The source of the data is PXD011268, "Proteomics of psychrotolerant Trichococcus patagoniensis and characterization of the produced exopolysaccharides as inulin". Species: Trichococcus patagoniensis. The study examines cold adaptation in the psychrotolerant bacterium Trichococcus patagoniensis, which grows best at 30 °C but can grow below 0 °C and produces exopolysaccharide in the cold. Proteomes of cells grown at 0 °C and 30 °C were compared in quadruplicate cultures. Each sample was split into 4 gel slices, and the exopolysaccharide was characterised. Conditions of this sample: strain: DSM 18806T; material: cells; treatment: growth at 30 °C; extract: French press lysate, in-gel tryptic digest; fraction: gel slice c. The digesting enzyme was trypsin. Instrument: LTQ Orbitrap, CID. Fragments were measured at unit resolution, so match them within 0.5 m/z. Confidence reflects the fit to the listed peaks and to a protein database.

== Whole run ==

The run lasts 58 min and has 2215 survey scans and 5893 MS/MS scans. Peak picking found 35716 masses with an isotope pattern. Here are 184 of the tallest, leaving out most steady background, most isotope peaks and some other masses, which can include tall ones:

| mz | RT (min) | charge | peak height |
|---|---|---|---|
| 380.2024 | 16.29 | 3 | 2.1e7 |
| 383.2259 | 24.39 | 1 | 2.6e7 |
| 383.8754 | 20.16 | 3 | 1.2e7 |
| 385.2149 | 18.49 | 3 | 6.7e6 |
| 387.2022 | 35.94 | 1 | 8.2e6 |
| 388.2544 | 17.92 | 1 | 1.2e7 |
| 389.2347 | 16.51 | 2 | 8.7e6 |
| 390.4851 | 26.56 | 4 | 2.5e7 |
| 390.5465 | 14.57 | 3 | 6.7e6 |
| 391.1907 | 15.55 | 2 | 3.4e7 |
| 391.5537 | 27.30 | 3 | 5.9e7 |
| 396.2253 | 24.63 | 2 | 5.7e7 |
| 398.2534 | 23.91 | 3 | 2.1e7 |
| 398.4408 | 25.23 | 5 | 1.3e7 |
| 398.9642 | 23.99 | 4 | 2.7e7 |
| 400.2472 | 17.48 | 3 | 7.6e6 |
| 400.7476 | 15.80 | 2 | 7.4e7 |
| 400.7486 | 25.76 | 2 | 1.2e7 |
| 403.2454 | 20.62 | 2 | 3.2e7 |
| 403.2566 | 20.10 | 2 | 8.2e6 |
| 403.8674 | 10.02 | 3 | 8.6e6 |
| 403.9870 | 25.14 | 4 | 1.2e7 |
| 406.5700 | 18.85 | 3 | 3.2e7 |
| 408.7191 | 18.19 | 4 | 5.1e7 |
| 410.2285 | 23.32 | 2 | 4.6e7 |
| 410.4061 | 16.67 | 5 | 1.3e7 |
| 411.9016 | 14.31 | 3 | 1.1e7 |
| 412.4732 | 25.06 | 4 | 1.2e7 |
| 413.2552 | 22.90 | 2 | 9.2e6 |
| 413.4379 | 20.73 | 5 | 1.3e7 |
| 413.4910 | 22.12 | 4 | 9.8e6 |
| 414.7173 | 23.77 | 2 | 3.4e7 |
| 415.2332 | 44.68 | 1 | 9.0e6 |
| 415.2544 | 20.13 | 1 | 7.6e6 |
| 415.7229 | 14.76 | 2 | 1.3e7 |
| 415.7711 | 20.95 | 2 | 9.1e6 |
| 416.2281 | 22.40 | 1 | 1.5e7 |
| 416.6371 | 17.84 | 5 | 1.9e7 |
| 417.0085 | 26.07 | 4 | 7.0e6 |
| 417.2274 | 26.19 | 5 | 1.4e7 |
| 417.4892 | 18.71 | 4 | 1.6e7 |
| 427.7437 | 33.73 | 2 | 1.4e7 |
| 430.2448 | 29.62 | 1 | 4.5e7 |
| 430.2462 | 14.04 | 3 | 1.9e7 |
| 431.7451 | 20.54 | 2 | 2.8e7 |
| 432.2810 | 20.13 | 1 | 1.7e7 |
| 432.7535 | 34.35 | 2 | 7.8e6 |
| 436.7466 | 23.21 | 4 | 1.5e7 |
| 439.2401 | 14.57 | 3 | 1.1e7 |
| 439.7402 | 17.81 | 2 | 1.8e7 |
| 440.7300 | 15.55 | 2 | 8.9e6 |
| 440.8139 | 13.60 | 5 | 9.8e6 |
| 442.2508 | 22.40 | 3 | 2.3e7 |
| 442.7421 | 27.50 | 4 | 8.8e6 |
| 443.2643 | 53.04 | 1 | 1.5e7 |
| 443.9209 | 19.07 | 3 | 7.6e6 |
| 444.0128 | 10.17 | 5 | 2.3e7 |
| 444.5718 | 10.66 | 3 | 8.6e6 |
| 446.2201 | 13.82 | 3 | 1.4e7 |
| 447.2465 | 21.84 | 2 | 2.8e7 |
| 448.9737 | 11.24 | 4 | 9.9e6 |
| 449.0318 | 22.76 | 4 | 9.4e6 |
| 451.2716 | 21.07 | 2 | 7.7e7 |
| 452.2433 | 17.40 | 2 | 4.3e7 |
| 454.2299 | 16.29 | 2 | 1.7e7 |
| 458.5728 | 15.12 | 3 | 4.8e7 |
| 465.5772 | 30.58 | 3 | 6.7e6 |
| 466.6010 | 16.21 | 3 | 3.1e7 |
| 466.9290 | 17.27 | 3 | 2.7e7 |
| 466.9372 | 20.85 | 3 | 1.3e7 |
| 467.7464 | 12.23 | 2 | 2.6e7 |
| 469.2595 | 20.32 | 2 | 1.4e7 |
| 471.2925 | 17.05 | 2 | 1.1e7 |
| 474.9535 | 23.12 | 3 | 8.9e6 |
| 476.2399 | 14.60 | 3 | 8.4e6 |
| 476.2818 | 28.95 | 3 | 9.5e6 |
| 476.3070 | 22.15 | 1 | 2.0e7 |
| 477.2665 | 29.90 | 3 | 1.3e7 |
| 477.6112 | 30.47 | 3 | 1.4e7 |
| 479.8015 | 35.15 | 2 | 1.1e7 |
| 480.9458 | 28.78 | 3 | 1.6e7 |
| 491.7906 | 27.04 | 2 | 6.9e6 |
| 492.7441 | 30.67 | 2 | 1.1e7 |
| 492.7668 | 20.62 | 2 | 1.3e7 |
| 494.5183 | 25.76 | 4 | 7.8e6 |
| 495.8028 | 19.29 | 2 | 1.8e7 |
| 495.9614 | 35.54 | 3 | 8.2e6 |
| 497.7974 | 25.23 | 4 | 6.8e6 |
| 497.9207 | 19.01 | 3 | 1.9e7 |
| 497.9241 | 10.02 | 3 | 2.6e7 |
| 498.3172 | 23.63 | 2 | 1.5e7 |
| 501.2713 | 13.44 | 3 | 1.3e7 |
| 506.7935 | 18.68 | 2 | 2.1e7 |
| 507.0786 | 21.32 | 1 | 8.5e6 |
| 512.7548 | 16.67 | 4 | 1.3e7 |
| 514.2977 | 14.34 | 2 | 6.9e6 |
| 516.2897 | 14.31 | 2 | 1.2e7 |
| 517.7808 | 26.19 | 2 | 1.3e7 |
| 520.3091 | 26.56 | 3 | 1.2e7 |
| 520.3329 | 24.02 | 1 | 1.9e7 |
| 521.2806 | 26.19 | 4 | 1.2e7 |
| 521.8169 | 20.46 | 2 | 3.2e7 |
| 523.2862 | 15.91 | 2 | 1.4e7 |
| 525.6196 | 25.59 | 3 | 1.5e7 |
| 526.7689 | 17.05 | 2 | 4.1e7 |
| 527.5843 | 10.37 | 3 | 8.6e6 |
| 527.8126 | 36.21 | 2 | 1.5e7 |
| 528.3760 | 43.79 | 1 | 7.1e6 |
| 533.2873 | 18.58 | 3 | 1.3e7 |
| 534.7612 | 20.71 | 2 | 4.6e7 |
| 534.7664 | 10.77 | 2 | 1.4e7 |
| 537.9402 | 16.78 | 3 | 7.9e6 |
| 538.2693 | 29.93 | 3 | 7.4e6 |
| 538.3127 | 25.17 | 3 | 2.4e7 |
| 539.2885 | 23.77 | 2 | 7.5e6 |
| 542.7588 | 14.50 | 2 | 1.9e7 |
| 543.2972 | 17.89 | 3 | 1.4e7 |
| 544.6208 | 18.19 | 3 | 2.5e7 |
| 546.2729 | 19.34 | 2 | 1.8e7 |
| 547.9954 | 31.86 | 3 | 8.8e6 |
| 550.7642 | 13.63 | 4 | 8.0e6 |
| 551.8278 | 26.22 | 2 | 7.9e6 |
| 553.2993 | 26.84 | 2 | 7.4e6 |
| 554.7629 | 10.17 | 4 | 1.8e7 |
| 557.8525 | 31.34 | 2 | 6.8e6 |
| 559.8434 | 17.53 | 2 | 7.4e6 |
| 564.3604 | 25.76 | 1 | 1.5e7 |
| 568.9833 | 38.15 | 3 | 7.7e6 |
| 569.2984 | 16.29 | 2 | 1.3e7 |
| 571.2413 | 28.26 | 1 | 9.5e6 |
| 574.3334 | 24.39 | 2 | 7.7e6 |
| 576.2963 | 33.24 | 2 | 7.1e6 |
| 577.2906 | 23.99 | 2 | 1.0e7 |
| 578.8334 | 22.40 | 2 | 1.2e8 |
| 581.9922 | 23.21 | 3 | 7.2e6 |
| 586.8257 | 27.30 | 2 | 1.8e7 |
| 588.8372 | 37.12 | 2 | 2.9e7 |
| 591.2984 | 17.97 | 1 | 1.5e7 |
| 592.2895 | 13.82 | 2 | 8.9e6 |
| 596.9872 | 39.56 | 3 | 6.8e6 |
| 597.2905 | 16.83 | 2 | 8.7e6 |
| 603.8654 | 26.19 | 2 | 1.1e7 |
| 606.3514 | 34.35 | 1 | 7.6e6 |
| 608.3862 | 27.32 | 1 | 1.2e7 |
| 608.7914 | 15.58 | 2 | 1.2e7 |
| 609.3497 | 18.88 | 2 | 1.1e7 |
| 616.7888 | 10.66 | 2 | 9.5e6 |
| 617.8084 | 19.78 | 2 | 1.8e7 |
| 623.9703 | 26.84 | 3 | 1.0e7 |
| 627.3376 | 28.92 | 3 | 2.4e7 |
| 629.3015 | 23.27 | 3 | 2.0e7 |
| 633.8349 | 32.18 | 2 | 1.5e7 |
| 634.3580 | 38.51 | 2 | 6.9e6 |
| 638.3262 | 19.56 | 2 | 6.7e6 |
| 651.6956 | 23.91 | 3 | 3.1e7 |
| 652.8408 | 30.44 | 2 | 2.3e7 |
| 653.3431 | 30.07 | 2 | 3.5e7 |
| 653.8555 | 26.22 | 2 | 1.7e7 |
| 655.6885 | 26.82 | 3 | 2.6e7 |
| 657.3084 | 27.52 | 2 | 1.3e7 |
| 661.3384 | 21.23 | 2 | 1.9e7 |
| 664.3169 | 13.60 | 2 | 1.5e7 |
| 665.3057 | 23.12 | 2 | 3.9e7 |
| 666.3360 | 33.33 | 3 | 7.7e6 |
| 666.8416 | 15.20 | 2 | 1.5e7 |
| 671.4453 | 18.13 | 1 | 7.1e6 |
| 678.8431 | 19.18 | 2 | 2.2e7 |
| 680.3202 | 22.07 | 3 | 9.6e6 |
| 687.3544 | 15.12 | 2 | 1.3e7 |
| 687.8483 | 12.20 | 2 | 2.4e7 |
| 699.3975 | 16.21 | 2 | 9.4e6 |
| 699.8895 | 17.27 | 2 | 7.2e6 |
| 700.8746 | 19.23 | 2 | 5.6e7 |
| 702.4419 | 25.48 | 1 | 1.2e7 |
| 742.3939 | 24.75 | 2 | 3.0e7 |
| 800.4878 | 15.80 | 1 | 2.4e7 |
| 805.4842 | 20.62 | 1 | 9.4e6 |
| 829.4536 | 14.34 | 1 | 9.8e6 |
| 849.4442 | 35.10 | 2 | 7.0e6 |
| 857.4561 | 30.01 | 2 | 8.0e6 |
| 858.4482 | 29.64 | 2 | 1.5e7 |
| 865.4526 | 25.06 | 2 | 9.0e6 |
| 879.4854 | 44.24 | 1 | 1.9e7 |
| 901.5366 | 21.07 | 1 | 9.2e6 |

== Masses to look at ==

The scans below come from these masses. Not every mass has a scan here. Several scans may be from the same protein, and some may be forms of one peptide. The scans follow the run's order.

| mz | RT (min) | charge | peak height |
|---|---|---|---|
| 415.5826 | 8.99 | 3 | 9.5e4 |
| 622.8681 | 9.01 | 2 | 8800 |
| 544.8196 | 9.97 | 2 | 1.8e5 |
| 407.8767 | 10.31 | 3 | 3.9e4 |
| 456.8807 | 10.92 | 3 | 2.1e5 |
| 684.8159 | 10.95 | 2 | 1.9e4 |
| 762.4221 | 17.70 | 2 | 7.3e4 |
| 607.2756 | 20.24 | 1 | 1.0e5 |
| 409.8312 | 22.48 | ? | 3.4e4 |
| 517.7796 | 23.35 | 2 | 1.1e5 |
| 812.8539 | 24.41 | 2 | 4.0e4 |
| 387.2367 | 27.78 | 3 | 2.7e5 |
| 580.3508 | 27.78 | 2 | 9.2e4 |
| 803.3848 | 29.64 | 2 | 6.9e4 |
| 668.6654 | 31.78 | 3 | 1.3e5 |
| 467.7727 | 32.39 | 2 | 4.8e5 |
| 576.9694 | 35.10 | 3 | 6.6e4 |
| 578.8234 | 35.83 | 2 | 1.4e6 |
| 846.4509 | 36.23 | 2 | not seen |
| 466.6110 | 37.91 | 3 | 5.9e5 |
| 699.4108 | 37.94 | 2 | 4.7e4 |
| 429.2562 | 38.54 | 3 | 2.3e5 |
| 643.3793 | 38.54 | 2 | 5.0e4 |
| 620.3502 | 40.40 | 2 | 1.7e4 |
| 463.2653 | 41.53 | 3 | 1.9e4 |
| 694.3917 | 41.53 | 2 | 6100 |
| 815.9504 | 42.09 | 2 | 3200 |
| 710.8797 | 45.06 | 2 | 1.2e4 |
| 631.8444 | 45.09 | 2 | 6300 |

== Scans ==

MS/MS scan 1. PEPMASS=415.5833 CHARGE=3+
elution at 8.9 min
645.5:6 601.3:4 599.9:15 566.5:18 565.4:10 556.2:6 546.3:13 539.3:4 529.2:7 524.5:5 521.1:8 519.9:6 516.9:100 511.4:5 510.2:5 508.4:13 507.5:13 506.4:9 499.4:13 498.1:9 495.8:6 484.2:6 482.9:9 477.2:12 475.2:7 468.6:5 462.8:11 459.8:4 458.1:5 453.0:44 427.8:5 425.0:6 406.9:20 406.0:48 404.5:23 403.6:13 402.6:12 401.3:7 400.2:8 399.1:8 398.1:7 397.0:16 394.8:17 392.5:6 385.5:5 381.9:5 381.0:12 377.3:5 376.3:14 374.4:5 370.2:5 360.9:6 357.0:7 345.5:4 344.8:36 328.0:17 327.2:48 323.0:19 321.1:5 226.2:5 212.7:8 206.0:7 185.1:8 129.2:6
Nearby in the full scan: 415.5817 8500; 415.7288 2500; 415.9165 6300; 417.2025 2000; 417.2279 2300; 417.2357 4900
Peptide call: IVKSGDASLAKR (prob. 0.90)
Protein: Iron-regulated ABC transporter ATPase subunit SufC (C8U37_1126, A0A2T5IIU6)
Marked peaks: 327.2 is b7-H2O++; 344.8 is y10+++; 381.0 is y7++; 453.0 is y9++; 462.8 is b10-H2O++; 516.9 is y10++; 566.5 is y11++; 645.5 is y6

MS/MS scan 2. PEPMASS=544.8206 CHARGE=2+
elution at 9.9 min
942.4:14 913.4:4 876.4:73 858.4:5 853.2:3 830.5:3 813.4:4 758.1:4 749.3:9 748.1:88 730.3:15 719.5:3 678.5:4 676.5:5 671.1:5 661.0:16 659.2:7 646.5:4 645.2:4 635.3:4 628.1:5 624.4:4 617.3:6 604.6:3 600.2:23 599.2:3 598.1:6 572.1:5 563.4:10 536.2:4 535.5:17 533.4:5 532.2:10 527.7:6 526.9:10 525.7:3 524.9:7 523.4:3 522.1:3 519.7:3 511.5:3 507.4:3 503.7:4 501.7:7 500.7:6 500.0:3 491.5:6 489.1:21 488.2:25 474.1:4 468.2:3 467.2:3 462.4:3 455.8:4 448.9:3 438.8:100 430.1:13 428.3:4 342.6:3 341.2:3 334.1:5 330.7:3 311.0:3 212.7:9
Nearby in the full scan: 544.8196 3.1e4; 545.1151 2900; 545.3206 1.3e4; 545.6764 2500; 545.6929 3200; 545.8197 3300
Peptide call: IVKSGDASLAK (prob. 0.99)
Protein: Iron-regulated ABC transporter ATPase subunit SufC (C8U37_1126, A0A2T5IIU6)
Marked peaks: 212.7 is b2; 341.2 is b3; 438.8 is y9++; 467.2 is b5-H2O; 488.2 is y10++; 535.5 is p-H2O++; 600.2 is b6; 661.0 is y7; 671.1 is b7; 730.3 is y8-H2O or a8; 748.1 is y8; 749.3 is y8 iso1; 758.1 is b8; 858.4 is y9-H2O; 876.4 is y9; 942.4 is b10

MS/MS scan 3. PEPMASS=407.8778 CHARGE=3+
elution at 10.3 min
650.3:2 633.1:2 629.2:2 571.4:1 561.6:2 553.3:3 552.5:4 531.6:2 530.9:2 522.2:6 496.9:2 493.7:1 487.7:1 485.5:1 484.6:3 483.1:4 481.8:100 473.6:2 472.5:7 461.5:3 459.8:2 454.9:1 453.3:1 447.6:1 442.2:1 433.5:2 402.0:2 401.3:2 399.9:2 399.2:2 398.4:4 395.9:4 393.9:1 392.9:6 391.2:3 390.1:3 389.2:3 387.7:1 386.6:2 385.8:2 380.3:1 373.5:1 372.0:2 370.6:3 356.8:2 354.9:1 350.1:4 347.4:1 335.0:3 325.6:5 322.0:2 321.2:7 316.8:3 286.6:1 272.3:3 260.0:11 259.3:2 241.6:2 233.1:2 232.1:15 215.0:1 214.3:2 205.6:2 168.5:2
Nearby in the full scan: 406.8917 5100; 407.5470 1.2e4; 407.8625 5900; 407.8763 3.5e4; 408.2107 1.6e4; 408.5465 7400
Peptide call: none found

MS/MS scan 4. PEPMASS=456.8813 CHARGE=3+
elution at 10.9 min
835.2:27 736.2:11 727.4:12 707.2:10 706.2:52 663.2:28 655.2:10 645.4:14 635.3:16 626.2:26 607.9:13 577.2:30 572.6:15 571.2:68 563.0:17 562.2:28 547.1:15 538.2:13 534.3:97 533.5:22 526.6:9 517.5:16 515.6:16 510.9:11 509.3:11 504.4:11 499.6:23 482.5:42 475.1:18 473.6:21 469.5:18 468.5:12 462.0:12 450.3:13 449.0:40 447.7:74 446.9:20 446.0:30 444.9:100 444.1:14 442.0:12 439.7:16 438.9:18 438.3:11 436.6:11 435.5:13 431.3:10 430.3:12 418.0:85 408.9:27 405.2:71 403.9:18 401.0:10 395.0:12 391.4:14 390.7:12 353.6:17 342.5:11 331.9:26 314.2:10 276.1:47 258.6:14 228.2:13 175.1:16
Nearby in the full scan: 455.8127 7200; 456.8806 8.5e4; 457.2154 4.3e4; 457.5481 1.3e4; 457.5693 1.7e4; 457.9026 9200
Peptide call: VKYADEEEETR (prob. 0.99)
Protein: NAD kinase (nadK, A0A2T5IR05)
Marked peaks: 175.1 is y1; 228.2 is b2; 276.1 is y2; 353.6 is b6++; 405.2 is y3; 418.0 is b7++; 482.5 is b8++; 534.3 is y4; 547.1 is b9++; 571.2 is y9++; 577.2 is b5; 635.3 is y10++; 663.2 is y5; 706.2 is b6; 707.2 is b6 iso1

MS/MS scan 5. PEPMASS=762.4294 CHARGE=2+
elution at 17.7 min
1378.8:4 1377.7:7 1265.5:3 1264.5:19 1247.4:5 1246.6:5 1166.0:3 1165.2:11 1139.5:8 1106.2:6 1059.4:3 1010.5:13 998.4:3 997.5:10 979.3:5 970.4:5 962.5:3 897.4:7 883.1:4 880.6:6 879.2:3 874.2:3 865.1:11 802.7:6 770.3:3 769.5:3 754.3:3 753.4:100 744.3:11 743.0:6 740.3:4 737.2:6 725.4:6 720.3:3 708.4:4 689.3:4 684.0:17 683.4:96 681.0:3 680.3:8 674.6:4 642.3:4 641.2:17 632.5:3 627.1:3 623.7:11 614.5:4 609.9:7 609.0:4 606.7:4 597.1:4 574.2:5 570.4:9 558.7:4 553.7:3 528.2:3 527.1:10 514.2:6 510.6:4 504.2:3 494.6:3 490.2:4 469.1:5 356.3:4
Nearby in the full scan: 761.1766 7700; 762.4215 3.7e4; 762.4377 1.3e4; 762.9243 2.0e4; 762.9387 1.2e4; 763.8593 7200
Peptide call: GTPEEIQKNPAVIK (prob. 0.99)
Protein: Amino acid/amide ABC transporter ATP-binding protein 1 (HAAT family) (C8U37_106106, A0A2T5IMC4)
Marked peaks: 514.2 is b5; 527.1 is y5; 528.2 is y5 iso1; 570.4 is y10++; 609.0 is b6-H2O; 627.1 is b6; 641.2 is y6; 642.3 is y6 iso1; 680.3 is b13-H2O++; 683.4 is y12++; 737.2 is b7-H2O; 753.4 is p-H2O++; 769.5 is y7; 865.1 is b8-H2O; 897.4 is y8; 979.3 is b9-H2O; 997.5 is b9; 998.4 is b9 iso1; 1010.5 is y9; 1139.5 is y10; 1165.2 is b11; 1246.6 is b12-H2O; 1264.5 is b12; 1265.5 is b12 iso1; 1377.7 is b13; 1378.8 is b13 iso1

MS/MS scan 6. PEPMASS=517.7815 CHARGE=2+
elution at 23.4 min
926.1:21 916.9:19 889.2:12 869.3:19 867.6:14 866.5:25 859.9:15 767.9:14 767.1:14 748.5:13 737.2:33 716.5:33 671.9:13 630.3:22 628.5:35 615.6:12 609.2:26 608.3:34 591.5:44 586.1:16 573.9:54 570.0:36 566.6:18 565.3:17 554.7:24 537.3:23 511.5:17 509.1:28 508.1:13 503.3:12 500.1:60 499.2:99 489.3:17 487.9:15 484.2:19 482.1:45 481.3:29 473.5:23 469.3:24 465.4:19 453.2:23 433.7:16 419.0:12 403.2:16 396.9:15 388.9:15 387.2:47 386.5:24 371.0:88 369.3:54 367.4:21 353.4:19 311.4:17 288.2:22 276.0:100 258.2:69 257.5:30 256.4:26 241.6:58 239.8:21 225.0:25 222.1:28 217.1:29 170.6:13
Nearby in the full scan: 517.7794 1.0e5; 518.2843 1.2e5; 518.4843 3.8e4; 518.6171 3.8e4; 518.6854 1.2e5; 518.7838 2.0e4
Peptide call: none found

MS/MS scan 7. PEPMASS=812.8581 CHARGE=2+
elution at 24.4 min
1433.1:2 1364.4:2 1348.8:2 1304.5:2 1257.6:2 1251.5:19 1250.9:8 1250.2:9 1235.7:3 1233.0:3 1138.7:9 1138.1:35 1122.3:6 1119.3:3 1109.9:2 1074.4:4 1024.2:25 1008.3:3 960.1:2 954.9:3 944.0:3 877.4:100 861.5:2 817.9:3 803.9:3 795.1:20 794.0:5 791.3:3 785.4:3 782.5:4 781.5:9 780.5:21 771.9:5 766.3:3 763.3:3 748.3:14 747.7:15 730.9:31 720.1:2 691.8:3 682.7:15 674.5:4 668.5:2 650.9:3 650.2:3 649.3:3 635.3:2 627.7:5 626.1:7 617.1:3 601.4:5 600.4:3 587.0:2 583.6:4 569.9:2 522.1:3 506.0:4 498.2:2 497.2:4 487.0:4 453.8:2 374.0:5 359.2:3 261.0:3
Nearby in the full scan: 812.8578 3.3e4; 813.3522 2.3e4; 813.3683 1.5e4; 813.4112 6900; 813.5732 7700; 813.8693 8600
Peptide call: MEILNM(+15.99)PEEM(+15.99)AER (prob. 0.99)
Protein: Iron-regulated ABC transporter ATPase subunit SufC (C8U37_1126, A0A2T5IIU6)
Marked peaks: 261.0 is b2; 522.1 is y4; 569.9 is y9++; 601.4 is b5; 682.7 is y11++; 747.7 is y12++; 748.3 is b6; 763.3 is y6-NH3; 780.5 is y6; 781.5 is y6 iso1; 803.9 is p-H2O++; 877.4 is y7; 1024.2 is y8; 1138.1 is y9; 1250.2 is b10; 1251.5 is y10; 1304.5 is b11-NH3

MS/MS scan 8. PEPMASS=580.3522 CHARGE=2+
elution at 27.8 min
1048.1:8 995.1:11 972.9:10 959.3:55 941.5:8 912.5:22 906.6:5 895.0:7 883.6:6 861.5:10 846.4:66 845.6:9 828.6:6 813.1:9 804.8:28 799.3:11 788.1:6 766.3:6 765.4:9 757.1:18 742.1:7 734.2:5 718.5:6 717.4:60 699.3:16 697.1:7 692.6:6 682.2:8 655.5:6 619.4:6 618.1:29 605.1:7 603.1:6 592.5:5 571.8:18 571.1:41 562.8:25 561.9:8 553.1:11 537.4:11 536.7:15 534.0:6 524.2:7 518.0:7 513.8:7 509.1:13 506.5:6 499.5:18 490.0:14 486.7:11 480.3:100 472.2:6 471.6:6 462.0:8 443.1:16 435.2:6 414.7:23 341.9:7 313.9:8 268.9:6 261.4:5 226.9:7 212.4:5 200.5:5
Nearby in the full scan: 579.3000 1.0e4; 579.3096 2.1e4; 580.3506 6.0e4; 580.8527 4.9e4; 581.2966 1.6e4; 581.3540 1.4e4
Peptide call: SLLEVKELTK (prob. 0.99)
Protein: Amino acid/amide ABC transporter ATP-binding protein 1 (HAAT family) (C8U37_106106, A0A2T5IMC4)
Marked peaks: 443.1 is b4; 472.2 is y4-H2O; 480.3 is y8++; 490.0 is y4; 524.2 is b5-H2O; 536.7 is y9++; 571.1 is p-H2O++; 618.1 is y5; 699.3 is y6-H2O; 717.4 is y6; 718.5 is y6 iso1; 799.3 is b7; 846.4 is y7; 912.5 is b8; 941.5 is y8-H2O; 959.3 is y8

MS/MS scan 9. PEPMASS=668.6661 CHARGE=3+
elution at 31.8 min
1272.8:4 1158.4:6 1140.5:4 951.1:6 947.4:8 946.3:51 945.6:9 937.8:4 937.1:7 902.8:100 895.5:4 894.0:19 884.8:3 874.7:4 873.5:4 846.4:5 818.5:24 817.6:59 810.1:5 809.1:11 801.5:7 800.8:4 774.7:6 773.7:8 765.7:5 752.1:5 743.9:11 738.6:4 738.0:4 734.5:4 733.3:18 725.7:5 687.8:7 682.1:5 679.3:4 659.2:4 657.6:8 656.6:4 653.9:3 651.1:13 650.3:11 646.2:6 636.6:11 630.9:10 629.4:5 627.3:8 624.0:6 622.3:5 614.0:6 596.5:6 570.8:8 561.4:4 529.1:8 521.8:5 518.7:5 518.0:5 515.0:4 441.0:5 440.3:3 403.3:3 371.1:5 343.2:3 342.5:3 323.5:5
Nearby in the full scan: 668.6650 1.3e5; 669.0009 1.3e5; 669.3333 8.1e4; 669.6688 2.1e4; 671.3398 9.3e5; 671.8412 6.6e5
Peptide call: ISGISALDHYTLSQDNNR (prob. 0.99)
Protein: Lipid II isoglutaminyl synthase (glutamine-hydrolyzing) subunit GatD (gatD, A0A2T5IN61)
Marked peaks: 371.1 is b4; 440.3 is b5-H2O; 627.3 is b12-H2O++; 630.9 is y17+++; 636.6 is b12++; 646.2 is y5; 733.3 is y6; 734.5 is y6 iso1; 743.9 is b14++; 773.7 is y13++; 801.5 is b15++; 817.6 is y14++; 846.4 is y7; 902.8 is y16++; 946.3 is y17++; 947.4 is y8; 1140.5 is b11-H2O

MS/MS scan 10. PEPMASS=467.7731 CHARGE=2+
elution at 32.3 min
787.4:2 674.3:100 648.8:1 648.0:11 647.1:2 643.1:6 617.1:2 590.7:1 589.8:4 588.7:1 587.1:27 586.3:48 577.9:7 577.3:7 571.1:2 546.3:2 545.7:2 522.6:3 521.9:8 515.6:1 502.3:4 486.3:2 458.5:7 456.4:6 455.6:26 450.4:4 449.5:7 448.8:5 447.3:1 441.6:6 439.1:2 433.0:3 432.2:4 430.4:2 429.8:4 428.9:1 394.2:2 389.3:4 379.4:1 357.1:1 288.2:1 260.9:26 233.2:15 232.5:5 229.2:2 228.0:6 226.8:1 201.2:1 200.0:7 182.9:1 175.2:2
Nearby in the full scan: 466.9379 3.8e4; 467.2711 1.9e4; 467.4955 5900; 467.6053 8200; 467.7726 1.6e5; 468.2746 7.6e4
Peptide call: FIGDITIR (prob. 0.99)
Protein: Lipid II isoglutaminyl synthase (glutamine-hydrolyzing) subunit GatD (gatD, A0A2T5IN61)
Marked peaks: 233.2 is a2; 260.9 is b2; 389.3 is y3; 502.3 is y4; 674.3 is y6

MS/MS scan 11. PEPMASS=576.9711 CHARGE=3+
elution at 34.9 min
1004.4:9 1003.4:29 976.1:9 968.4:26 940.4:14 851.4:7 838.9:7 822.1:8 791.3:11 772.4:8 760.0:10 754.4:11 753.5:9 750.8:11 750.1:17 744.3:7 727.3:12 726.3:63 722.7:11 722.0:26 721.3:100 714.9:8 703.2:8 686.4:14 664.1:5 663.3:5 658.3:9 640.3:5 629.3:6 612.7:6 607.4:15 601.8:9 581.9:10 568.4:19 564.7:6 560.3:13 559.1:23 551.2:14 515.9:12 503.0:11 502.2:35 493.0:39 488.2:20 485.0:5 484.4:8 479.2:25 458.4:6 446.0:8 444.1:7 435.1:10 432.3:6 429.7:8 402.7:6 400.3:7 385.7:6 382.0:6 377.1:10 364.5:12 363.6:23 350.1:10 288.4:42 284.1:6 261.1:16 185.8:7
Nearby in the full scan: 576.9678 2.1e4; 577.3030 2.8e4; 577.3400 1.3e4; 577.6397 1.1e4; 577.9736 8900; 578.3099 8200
Peptide call: HDKGESVSYPLLDIR (prob. 0.99)
Protein: NAD kinase (nadK, A0A2T5IR05)
Marked peaks: 284.1 is b5++; 288.4 is y2; 363.6 is y6++; 377.1 is b7++; 493.0 is y13+++; 502.2 is b9++; 551.2 is b10++; 581.9 is y10++; 607.4 is b11++; 629.3 is y5; 721.3 is b13++; 726.3 is y6; 727.3 is y6 iso1; 1003.4 is b9; 1004.4 is b9 iso1

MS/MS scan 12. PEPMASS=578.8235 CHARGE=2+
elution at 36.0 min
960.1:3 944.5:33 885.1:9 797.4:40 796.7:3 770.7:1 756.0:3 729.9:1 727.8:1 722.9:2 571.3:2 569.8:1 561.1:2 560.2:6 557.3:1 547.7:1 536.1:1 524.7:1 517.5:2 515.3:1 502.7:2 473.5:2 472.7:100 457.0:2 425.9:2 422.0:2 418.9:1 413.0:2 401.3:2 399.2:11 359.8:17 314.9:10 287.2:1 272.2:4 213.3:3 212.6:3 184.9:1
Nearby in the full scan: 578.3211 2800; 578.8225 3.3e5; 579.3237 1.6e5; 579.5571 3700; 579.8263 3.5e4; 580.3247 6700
Peptide call: IVFPEGLEPR (prob. 0.99)
Protein: Phosphate acetyltransferase (C8U37_12332, A0A2T5IBR3)
Marked peaks: 213.3 is b2; 272.2 is y2; 399.2 is y7++; 457.0 is b4; 472.7 is y8++; 571.3 is y5; 797.4 is y7; 885.1 is b8; 944.5 is y8

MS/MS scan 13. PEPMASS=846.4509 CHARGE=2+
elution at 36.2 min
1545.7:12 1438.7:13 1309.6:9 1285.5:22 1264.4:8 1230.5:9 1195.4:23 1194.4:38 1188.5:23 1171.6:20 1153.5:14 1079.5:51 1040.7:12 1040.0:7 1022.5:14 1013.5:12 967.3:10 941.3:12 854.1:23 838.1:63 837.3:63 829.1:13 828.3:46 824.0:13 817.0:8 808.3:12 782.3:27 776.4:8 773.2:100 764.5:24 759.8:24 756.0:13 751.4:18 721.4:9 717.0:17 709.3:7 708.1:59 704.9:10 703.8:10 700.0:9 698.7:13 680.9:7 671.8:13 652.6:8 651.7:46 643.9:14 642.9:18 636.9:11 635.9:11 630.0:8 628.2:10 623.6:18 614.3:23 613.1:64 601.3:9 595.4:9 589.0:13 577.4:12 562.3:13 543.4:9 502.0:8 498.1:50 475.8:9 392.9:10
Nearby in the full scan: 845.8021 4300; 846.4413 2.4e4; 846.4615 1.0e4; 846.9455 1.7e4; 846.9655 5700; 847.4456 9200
Peptide call: RPEDDKISVMNFIK (prob. 0.99)
Protein: Iron-regulated ABC transporter ATPase subunit SufC (C8U37_1126, A0A2T5IIU6)
Marked peaks: 498.1 is b4; 613.1 is b5; 717.0 is b12++; 751.4 is y6; 773.2 is b13++; 837.3 is p-H2O++; 941.3 is b8; 1022.5 is b9-H2O; 1079.5 is y9; 1153.5 is b10-H2O; 1171.6 is b10; 1194.4 is y10; 1195.4 is y10 iso1; 1285.5 is b11; 1309.6 is y11; 1438.7 is y12; 1545.7 is b13

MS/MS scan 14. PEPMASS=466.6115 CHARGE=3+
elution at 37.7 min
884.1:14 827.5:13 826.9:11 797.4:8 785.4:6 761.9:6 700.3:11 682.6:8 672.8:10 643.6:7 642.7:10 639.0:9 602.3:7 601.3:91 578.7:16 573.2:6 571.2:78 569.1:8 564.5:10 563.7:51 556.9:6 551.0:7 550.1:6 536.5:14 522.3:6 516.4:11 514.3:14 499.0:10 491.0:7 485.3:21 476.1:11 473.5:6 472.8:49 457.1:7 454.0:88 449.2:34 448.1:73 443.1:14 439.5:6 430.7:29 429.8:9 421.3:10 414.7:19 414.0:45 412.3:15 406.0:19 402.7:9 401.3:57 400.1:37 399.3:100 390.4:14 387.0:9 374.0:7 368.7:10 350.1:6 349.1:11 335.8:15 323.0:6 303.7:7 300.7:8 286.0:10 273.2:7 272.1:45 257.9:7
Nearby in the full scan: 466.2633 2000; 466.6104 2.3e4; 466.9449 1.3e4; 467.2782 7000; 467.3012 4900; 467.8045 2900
Relative to scan 12, this peptide measures about 241.18 Da heavier. Recurring here: scan 12's y2, y5, y7, y7++ and y8++.
Peptide call: IKIVFPEGLEPR (prob. 0.99)
Protein: Phosphate acetyltransferase (C8U37_12332, A0A2T5IBR3)
Marked peaks: 272.1 is y2; 399.3 is y7++; 401.3 is y3; 414.0 is b7++; 443.1 is b8++; 472.8 is y8++; 514.3 is y4; 522.3 is y9++; 563.7 is b10++; 571.2 is y5; 578.7 is y10++; 601.3 is b5; 602.3 is b5 iso1; 700.3 is y6; 797.4 is y7; 827.5 is b7

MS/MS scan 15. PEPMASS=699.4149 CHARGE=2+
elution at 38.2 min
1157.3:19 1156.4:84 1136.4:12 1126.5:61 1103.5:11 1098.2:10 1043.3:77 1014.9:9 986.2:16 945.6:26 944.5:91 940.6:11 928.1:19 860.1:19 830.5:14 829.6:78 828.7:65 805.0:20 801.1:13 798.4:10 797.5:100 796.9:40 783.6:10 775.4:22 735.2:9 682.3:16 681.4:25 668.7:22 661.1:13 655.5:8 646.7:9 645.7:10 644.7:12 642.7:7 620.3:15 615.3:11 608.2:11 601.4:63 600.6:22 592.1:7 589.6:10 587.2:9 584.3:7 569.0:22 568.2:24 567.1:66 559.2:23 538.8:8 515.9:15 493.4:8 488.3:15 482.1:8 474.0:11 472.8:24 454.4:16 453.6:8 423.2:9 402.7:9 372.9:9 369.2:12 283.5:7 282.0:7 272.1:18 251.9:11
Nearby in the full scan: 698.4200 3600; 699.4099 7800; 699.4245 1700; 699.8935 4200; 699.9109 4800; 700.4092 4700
The same neutral mass as scan 14, at another charge. The peaks in common include scan 14's b5, y2, y7 and y8++.
Peptide call: IKIVFPEGLEPR (prob. 0.99)
Protein: Phosphate acetyltransferase (C8U37_12332, A0A2T5IBR3)
Marked peaks: 272.1 is y2; 454.4 is b4; 472.8 is y8++; 584.3 is b5-NH3; 601.4 is b5; 642.7 is y11++; 681.4 is b6-NH3; 797.5 is y7; 798.4 is y7 iso1; 944.5 is y8; 945.6 is y8 iso1; 1043.3 is y9; 1126.5 is b10; 1156.4 is y10; 1157.3 is y10 iso1

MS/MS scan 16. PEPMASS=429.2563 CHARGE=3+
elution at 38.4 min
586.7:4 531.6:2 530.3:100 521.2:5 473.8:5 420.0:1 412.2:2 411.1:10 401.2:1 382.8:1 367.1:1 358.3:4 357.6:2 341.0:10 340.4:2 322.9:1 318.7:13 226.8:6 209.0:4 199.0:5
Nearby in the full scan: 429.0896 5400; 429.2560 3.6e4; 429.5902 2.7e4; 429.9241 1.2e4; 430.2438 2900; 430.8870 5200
Peptide call: LILSVDHLTFK (prob. 0.90)
Protein: NAD kinase (nadK, A0A2T5IR05)
Marked peaks: 473.8 is y8++; 530.3 is y9++

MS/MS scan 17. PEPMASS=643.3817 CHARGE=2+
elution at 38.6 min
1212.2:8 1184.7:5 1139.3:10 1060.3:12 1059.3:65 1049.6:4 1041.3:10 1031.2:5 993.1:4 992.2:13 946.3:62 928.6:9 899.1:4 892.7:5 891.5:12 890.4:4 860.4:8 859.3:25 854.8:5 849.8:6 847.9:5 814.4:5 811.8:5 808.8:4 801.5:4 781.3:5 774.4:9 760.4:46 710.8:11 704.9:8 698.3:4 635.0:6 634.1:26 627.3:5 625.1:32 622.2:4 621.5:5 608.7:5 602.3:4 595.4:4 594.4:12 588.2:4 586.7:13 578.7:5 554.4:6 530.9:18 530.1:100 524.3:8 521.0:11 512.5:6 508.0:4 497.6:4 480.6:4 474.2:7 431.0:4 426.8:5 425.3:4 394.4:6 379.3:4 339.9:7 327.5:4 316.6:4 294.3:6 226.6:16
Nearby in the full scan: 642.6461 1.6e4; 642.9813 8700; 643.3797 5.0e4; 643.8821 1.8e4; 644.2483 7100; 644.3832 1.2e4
Peptide call: LILSVDHLTFK (prob. 0.99)
Protein: NAD kinase (nadK, A0A2T5IR05)
Marked peaks: 339.9 is b3; 530.1 is y9++; 586.7 is y10++; 627.3 is y5-H2O; 634.1 is p-H2O++; 760.4 is y6; 859.3 is y7; 860.4 is y7 iso1; 891.5 is b8; 892.7 is b8 iso1; 946.3 is y8; 992.2 is b9; 993.1 is b9 iso1; 1041.3 is y9-H2O; 1059.3 is y9; 1060.3 is y9 iso1; 1139.3 is b10

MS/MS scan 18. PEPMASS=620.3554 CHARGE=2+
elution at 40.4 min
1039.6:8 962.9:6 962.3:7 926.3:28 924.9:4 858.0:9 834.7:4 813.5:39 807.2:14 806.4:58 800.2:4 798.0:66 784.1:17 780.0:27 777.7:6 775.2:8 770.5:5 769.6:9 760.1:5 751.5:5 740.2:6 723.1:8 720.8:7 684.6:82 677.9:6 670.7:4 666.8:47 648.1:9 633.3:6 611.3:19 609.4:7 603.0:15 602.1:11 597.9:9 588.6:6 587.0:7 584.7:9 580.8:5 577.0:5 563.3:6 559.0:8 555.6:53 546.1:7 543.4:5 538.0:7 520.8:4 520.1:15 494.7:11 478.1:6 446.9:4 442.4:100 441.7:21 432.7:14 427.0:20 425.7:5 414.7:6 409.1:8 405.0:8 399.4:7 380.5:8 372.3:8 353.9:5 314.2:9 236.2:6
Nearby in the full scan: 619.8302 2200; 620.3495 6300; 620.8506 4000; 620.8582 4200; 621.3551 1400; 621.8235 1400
Peptide call: EALLEEIPLGR (prob. 0.99)
Protein: 3-oxoacyl-[acyl-carrier protein] reductase (C8U37_10734, A0A2T5ILG1)
Marked peaks: 314.2 is b3; 409.1 is b4-H2O; 442.4 is y4; 555.6 is y5; 611.3 is p-H2O++; 684.6 is y6; 813.5 is y7; 926.3 is y8; 1039.6 is y9

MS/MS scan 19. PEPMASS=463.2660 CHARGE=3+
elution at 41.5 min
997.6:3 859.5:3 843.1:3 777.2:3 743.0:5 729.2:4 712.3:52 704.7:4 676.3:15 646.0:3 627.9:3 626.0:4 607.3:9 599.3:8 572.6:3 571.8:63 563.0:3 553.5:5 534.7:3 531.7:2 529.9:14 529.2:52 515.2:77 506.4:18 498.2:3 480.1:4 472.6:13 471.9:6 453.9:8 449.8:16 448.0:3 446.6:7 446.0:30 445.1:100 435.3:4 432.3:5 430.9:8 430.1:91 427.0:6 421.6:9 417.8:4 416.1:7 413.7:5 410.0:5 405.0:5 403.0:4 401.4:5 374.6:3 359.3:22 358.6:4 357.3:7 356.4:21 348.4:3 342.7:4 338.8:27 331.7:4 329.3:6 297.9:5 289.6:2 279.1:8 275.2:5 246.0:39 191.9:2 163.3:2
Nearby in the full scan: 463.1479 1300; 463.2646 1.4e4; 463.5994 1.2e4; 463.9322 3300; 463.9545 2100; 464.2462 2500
Peptide call: NRPSSGLFGLLAR (prob. 0.99)
Protein: Cell shape-determining protein MreB (mreB, A0A2T5IN65)
Marked peaks: 246.0 is y2; 338.8 is y6++; 356.4 is b7++; 359.3 is y3; 421.6 is b8-NH3++ or b8-H2O++; 430.1 is b8++; 449.8 is b9-H2O++; 506.4 is b10-H2O++; 515.2 is b10++; 529.2 is y5; 571.8 is b11++; 599.3 is b6; 607.3 is b12++; 676.3 is y6; 712.3 is b7; 859.5 is b8

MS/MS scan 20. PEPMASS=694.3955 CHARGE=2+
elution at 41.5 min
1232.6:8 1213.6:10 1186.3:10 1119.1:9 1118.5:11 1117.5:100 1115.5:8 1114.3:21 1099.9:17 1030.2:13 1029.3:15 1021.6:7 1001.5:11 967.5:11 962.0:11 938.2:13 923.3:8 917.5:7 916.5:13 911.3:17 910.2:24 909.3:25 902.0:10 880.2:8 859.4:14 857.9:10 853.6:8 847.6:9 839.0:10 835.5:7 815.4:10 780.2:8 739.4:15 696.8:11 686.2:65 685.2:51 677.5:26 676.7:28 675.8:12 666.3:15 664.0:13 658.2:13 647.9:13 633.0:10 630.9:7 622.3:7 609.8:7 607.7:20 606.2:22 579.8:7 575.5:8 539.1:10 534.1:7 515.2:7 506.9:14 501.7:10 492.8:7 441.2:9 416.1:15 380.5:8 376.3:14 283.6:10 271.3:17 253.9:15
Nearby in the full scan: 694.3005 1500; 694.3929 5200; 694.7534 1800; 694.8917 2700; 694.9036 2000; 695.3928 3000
Peptide call: NRPSSGLFGLLAR (prob. 0.95)
Protein: Cell shape-determining protein MreB (mreB, A0A2T5IN65)
Marked peaks: 271.3 is b2; 515.2 is b10++; 685.2 is p-H2O++; 686.2 is p-NH3++; 859.4 is b8; 916.5 is b9; 917.5 is b9 iso1; 1117.5 is y11; 1118.5 is y11 iso1; 1213.6 is b12

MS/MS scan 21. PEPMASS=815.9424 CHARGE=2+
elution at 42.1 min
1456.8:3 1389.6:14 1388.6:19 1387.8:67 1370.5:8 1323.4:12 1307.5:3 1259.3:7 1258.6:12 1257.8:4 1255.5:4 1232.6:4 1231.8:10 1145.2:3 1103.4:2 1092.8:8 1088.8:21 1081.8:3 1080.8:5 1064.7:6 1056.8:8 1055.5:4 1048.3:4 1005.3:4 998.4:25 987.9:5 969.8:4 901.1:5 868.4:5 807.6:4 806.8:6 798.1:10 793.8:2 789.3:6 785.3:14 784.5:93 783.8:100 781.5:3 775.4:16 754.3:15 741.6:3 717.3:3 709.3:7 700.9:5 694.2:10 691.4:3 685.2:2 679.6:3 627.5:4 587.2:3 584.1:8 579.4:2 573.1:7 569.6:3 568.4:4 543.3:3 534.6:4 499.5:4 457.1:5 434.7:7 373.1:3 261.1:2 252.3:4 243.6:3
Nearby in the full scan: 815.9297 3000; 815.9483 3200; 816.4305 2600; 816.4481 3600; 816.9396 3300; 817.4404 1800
Peptide call: RNEILQLMM(+15.99)IEPK (prob. 0.85)
Protein: Iron-regulated ABC transporter ATPase subunit SufC (C8U37_1126, A0A2T5IIU6)
Marked peaks: 373.1 is y3; 754.3 is b6; 998.4 is b8; 1231.8 is y10; 1232.6 is y10 iso1; 1258.6 is b10; 1387.8 is b11; 1388.6 is b11 iso1

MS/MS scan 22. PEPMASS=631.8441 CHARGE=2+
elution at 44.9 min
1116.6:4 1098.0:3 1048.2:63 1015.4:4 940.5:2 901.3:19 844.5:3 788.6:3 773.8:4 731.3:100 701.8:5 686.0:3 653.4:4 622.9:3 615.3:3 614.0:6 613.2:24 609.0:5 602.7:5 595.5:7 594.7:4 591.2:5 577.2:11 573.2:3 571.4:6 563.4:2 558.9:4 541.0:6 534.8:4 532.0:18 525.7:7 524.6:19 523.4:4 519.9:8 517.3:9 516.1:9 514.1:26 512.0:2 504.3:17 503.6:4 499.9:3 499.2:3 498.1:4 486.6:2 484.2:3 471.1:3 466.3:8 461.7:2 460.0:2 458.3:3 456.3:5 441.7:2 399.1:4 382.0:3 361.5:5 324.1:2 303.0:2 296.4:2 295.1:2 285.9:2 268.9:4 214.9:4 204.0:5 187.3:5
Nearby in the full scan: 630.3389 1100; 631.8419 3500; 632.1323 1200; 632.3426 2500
Peptide call: TIFGIPGMEGLK (prob. 0.99)
Protein: HAD superfamily hydrolase (TIGR01549 family) (C8U37_12530, A0A2T5IAZ8)
Marked peaks: 214.9 is b2; 504.3 is a5; 514.1 is b5-H2O; 516.1 is y10-H2O++ or y10-NH3++; 524.6 is y10++; 532.0 is b5; 577.2 is y5; 731.3 is y7; 901.3 is y9; 1048.2 is y10

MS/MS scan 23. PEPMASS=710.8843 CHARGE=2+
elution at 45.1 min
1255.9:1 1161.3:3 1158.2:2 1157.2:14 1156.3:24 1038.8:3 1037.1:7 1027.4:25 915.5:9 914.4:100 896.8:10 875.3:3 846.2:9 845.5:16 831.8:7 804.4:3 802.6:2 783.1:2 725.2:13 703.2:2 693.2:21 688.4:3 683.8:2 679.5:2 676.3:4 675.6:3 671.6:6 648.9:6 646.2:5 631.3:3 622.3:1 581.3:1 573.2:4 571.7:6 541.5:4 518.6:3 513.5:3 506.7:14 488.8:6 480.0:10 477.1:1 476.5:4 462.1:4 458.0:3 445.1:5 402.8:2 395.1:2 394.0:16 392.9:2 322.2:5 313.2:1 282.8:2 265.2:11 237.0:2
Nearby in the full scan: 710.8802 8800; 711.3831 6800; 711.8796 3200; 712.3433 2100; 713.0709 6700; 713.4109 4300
Peptide call: TYELPELVESLK (prob. 0.99)
Protein: NAD kinase (nadK, A0A2T5IR05)
Marked peaks: 237.0 is a2; 394.0 is b3; 395.1 is b3 iso1; 688.4 is y6; 846.2 is b7; 914.4 is y8; 915.5 is y8 iso1; 1027.4 is y9; 1161.3 is b10

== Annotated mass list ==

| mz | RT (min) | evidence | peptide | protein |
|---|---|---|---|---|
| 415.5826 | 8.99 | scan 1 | IVKSGDASLAKR | Iron-regulated ABC transporter ATPase subunit SufC (A0A2T5IIU6) |
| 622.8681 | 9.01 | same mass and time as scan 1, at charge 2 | IVKSGDASLAKR | Iron-regulated ABC transporter ATPase subunit SufC (A0A2T5IIU6) |
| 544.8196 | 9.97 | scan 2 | IVKSGDASLAK | Iron-regulated ABC transporter ATPase subunit SufC (A0A2T5IIU6) |
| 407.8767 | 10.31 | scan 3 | unknown | - |
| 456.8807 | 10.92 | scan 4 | VKYADEEEETR | nadK |
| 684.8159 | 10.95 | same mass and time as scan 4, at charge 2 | VKYADEEEETR | nadK |
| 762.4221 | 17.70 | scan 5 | GTPEEIQKNPAVIK | Amino acid/amide ABC transporter ATP-binding protein 1 (HAAT family) (A0A2T5IMC4) |
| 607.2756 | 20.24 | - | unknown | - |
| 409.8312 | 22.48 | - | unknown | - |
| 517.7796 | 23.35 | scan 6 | unknown | - |
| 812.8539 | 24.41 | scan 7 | MEILNM(+15.99)PEEM(+15.99)AER | Iron-regulated ABC transporter ATPase subunit SufC (A0A2T5IIU6) |
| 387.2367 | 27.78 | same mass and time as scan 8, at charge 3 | SLLEVKELTK | Amino acid/amide ABC transporter ATP-binding protein 1 (HAAT family) (A0A2T5IMC4) |
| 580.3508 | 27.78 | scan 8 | SLLEVKELTK | Amino acid/amide ABC transporter ATP-binding protein 1 (HAAT family) (A0A2T5IMC4) |
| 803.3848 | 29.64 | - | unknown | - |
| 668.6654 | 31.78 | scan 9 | ISGISALDHYTLSQDNNR | gatD |
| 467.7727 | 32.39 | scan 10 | FIGDITIR | gatD |
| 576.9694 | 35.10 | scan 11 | HDKGESVSYPLLDIR | nadK |
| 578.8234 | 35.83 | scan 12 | IVFPEGLEPR | Phosphate acetyltransferase (A0A2T5IBR3) |
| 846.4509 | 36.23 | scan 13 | RPEDDKISVMNFIK | Iron-regulated ABC transporter ATPase subunit SufC (A0A2T5IIU6) |
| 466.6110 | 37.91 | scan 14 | IKIVFPEGLEPR | Phosphate acetyltransferase (A0A2T5IBR3) |
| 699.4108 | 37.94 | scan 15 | IKIVFPEGLEPR | Phosphate acetyltransferase (A0A2T5IBR3) |
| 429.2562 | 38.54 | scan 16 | LILSVDHLTFK | nadK |
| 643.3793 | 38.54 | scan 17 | LILSVDHLTFK | nadK |
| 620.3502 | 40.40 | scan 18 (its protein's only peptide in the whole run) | EALLEEIPLGR | 3-oxoacyl-[acyl-carrier protein] reductase (A0A2T5ILG1) (rests on one peptide) |
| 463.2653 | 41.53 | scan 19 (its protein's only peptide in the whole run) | NRPSSGLFGLLAR | mreB (rests on one peptide) |
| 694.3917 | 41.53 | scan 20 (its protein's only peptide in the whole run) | NRPSSGLFGLLAR | mreB (rests on one peptide) |
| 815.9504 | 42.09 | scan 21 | RNEILQLMM(+15.99)IEPK | Iron-regulated ABC transporter ATPase subunit SufC (A0A2T5IIU6) |
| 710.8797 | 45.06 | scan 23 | TYELPELVESLK | nadK |
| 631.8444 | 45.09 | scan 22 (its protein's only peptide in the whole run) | TIFGIPGMEGLK | HAD superfamily hydrolase (TIGR01549 family) (A0A2T5IAZ8) (rests on one peptide) |

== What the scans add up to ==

- Scans 1, 2, 7, 13 and 21: 5 peptides of Iron-regulated ABC transporter ATPase subunit SufC (C8U37_1126, A0A2T5IIU6). These scans cover residues 109-122, 128-140, 153-165 and 224-235 of its 257 residues.
- Scans 4, 11, 16, 17 and 23: 4 peptides of NAD kinase (nadK, A0A2T5IR05). These scans cover residues 80-117 and 217-227 of its 276 residues.
- Scans 5 and 8: 2 peptides of Amino acid/amide ABC transporter ATP-binding protein 1 (HAAT family) (C8U37_106106, A0A2T5IMC4). These scans cover residues 2-11 and 238-251 of its 257 residues.
- Scans 9 and 10: 2 peptides of Lipid II isoglutaminyl synthase (glutamine-hydrolyzing) subunit GatD (gatD, A0A2T5IN61). These scans cover residues 111-136 of its 220 residues.
- Scans 12, 14 and 15: 2 peptides of Phosphate acetyltransferase (C8U37_12332, A0A2T5IBR3). These scans cover residues 53-64 of its 361 residues.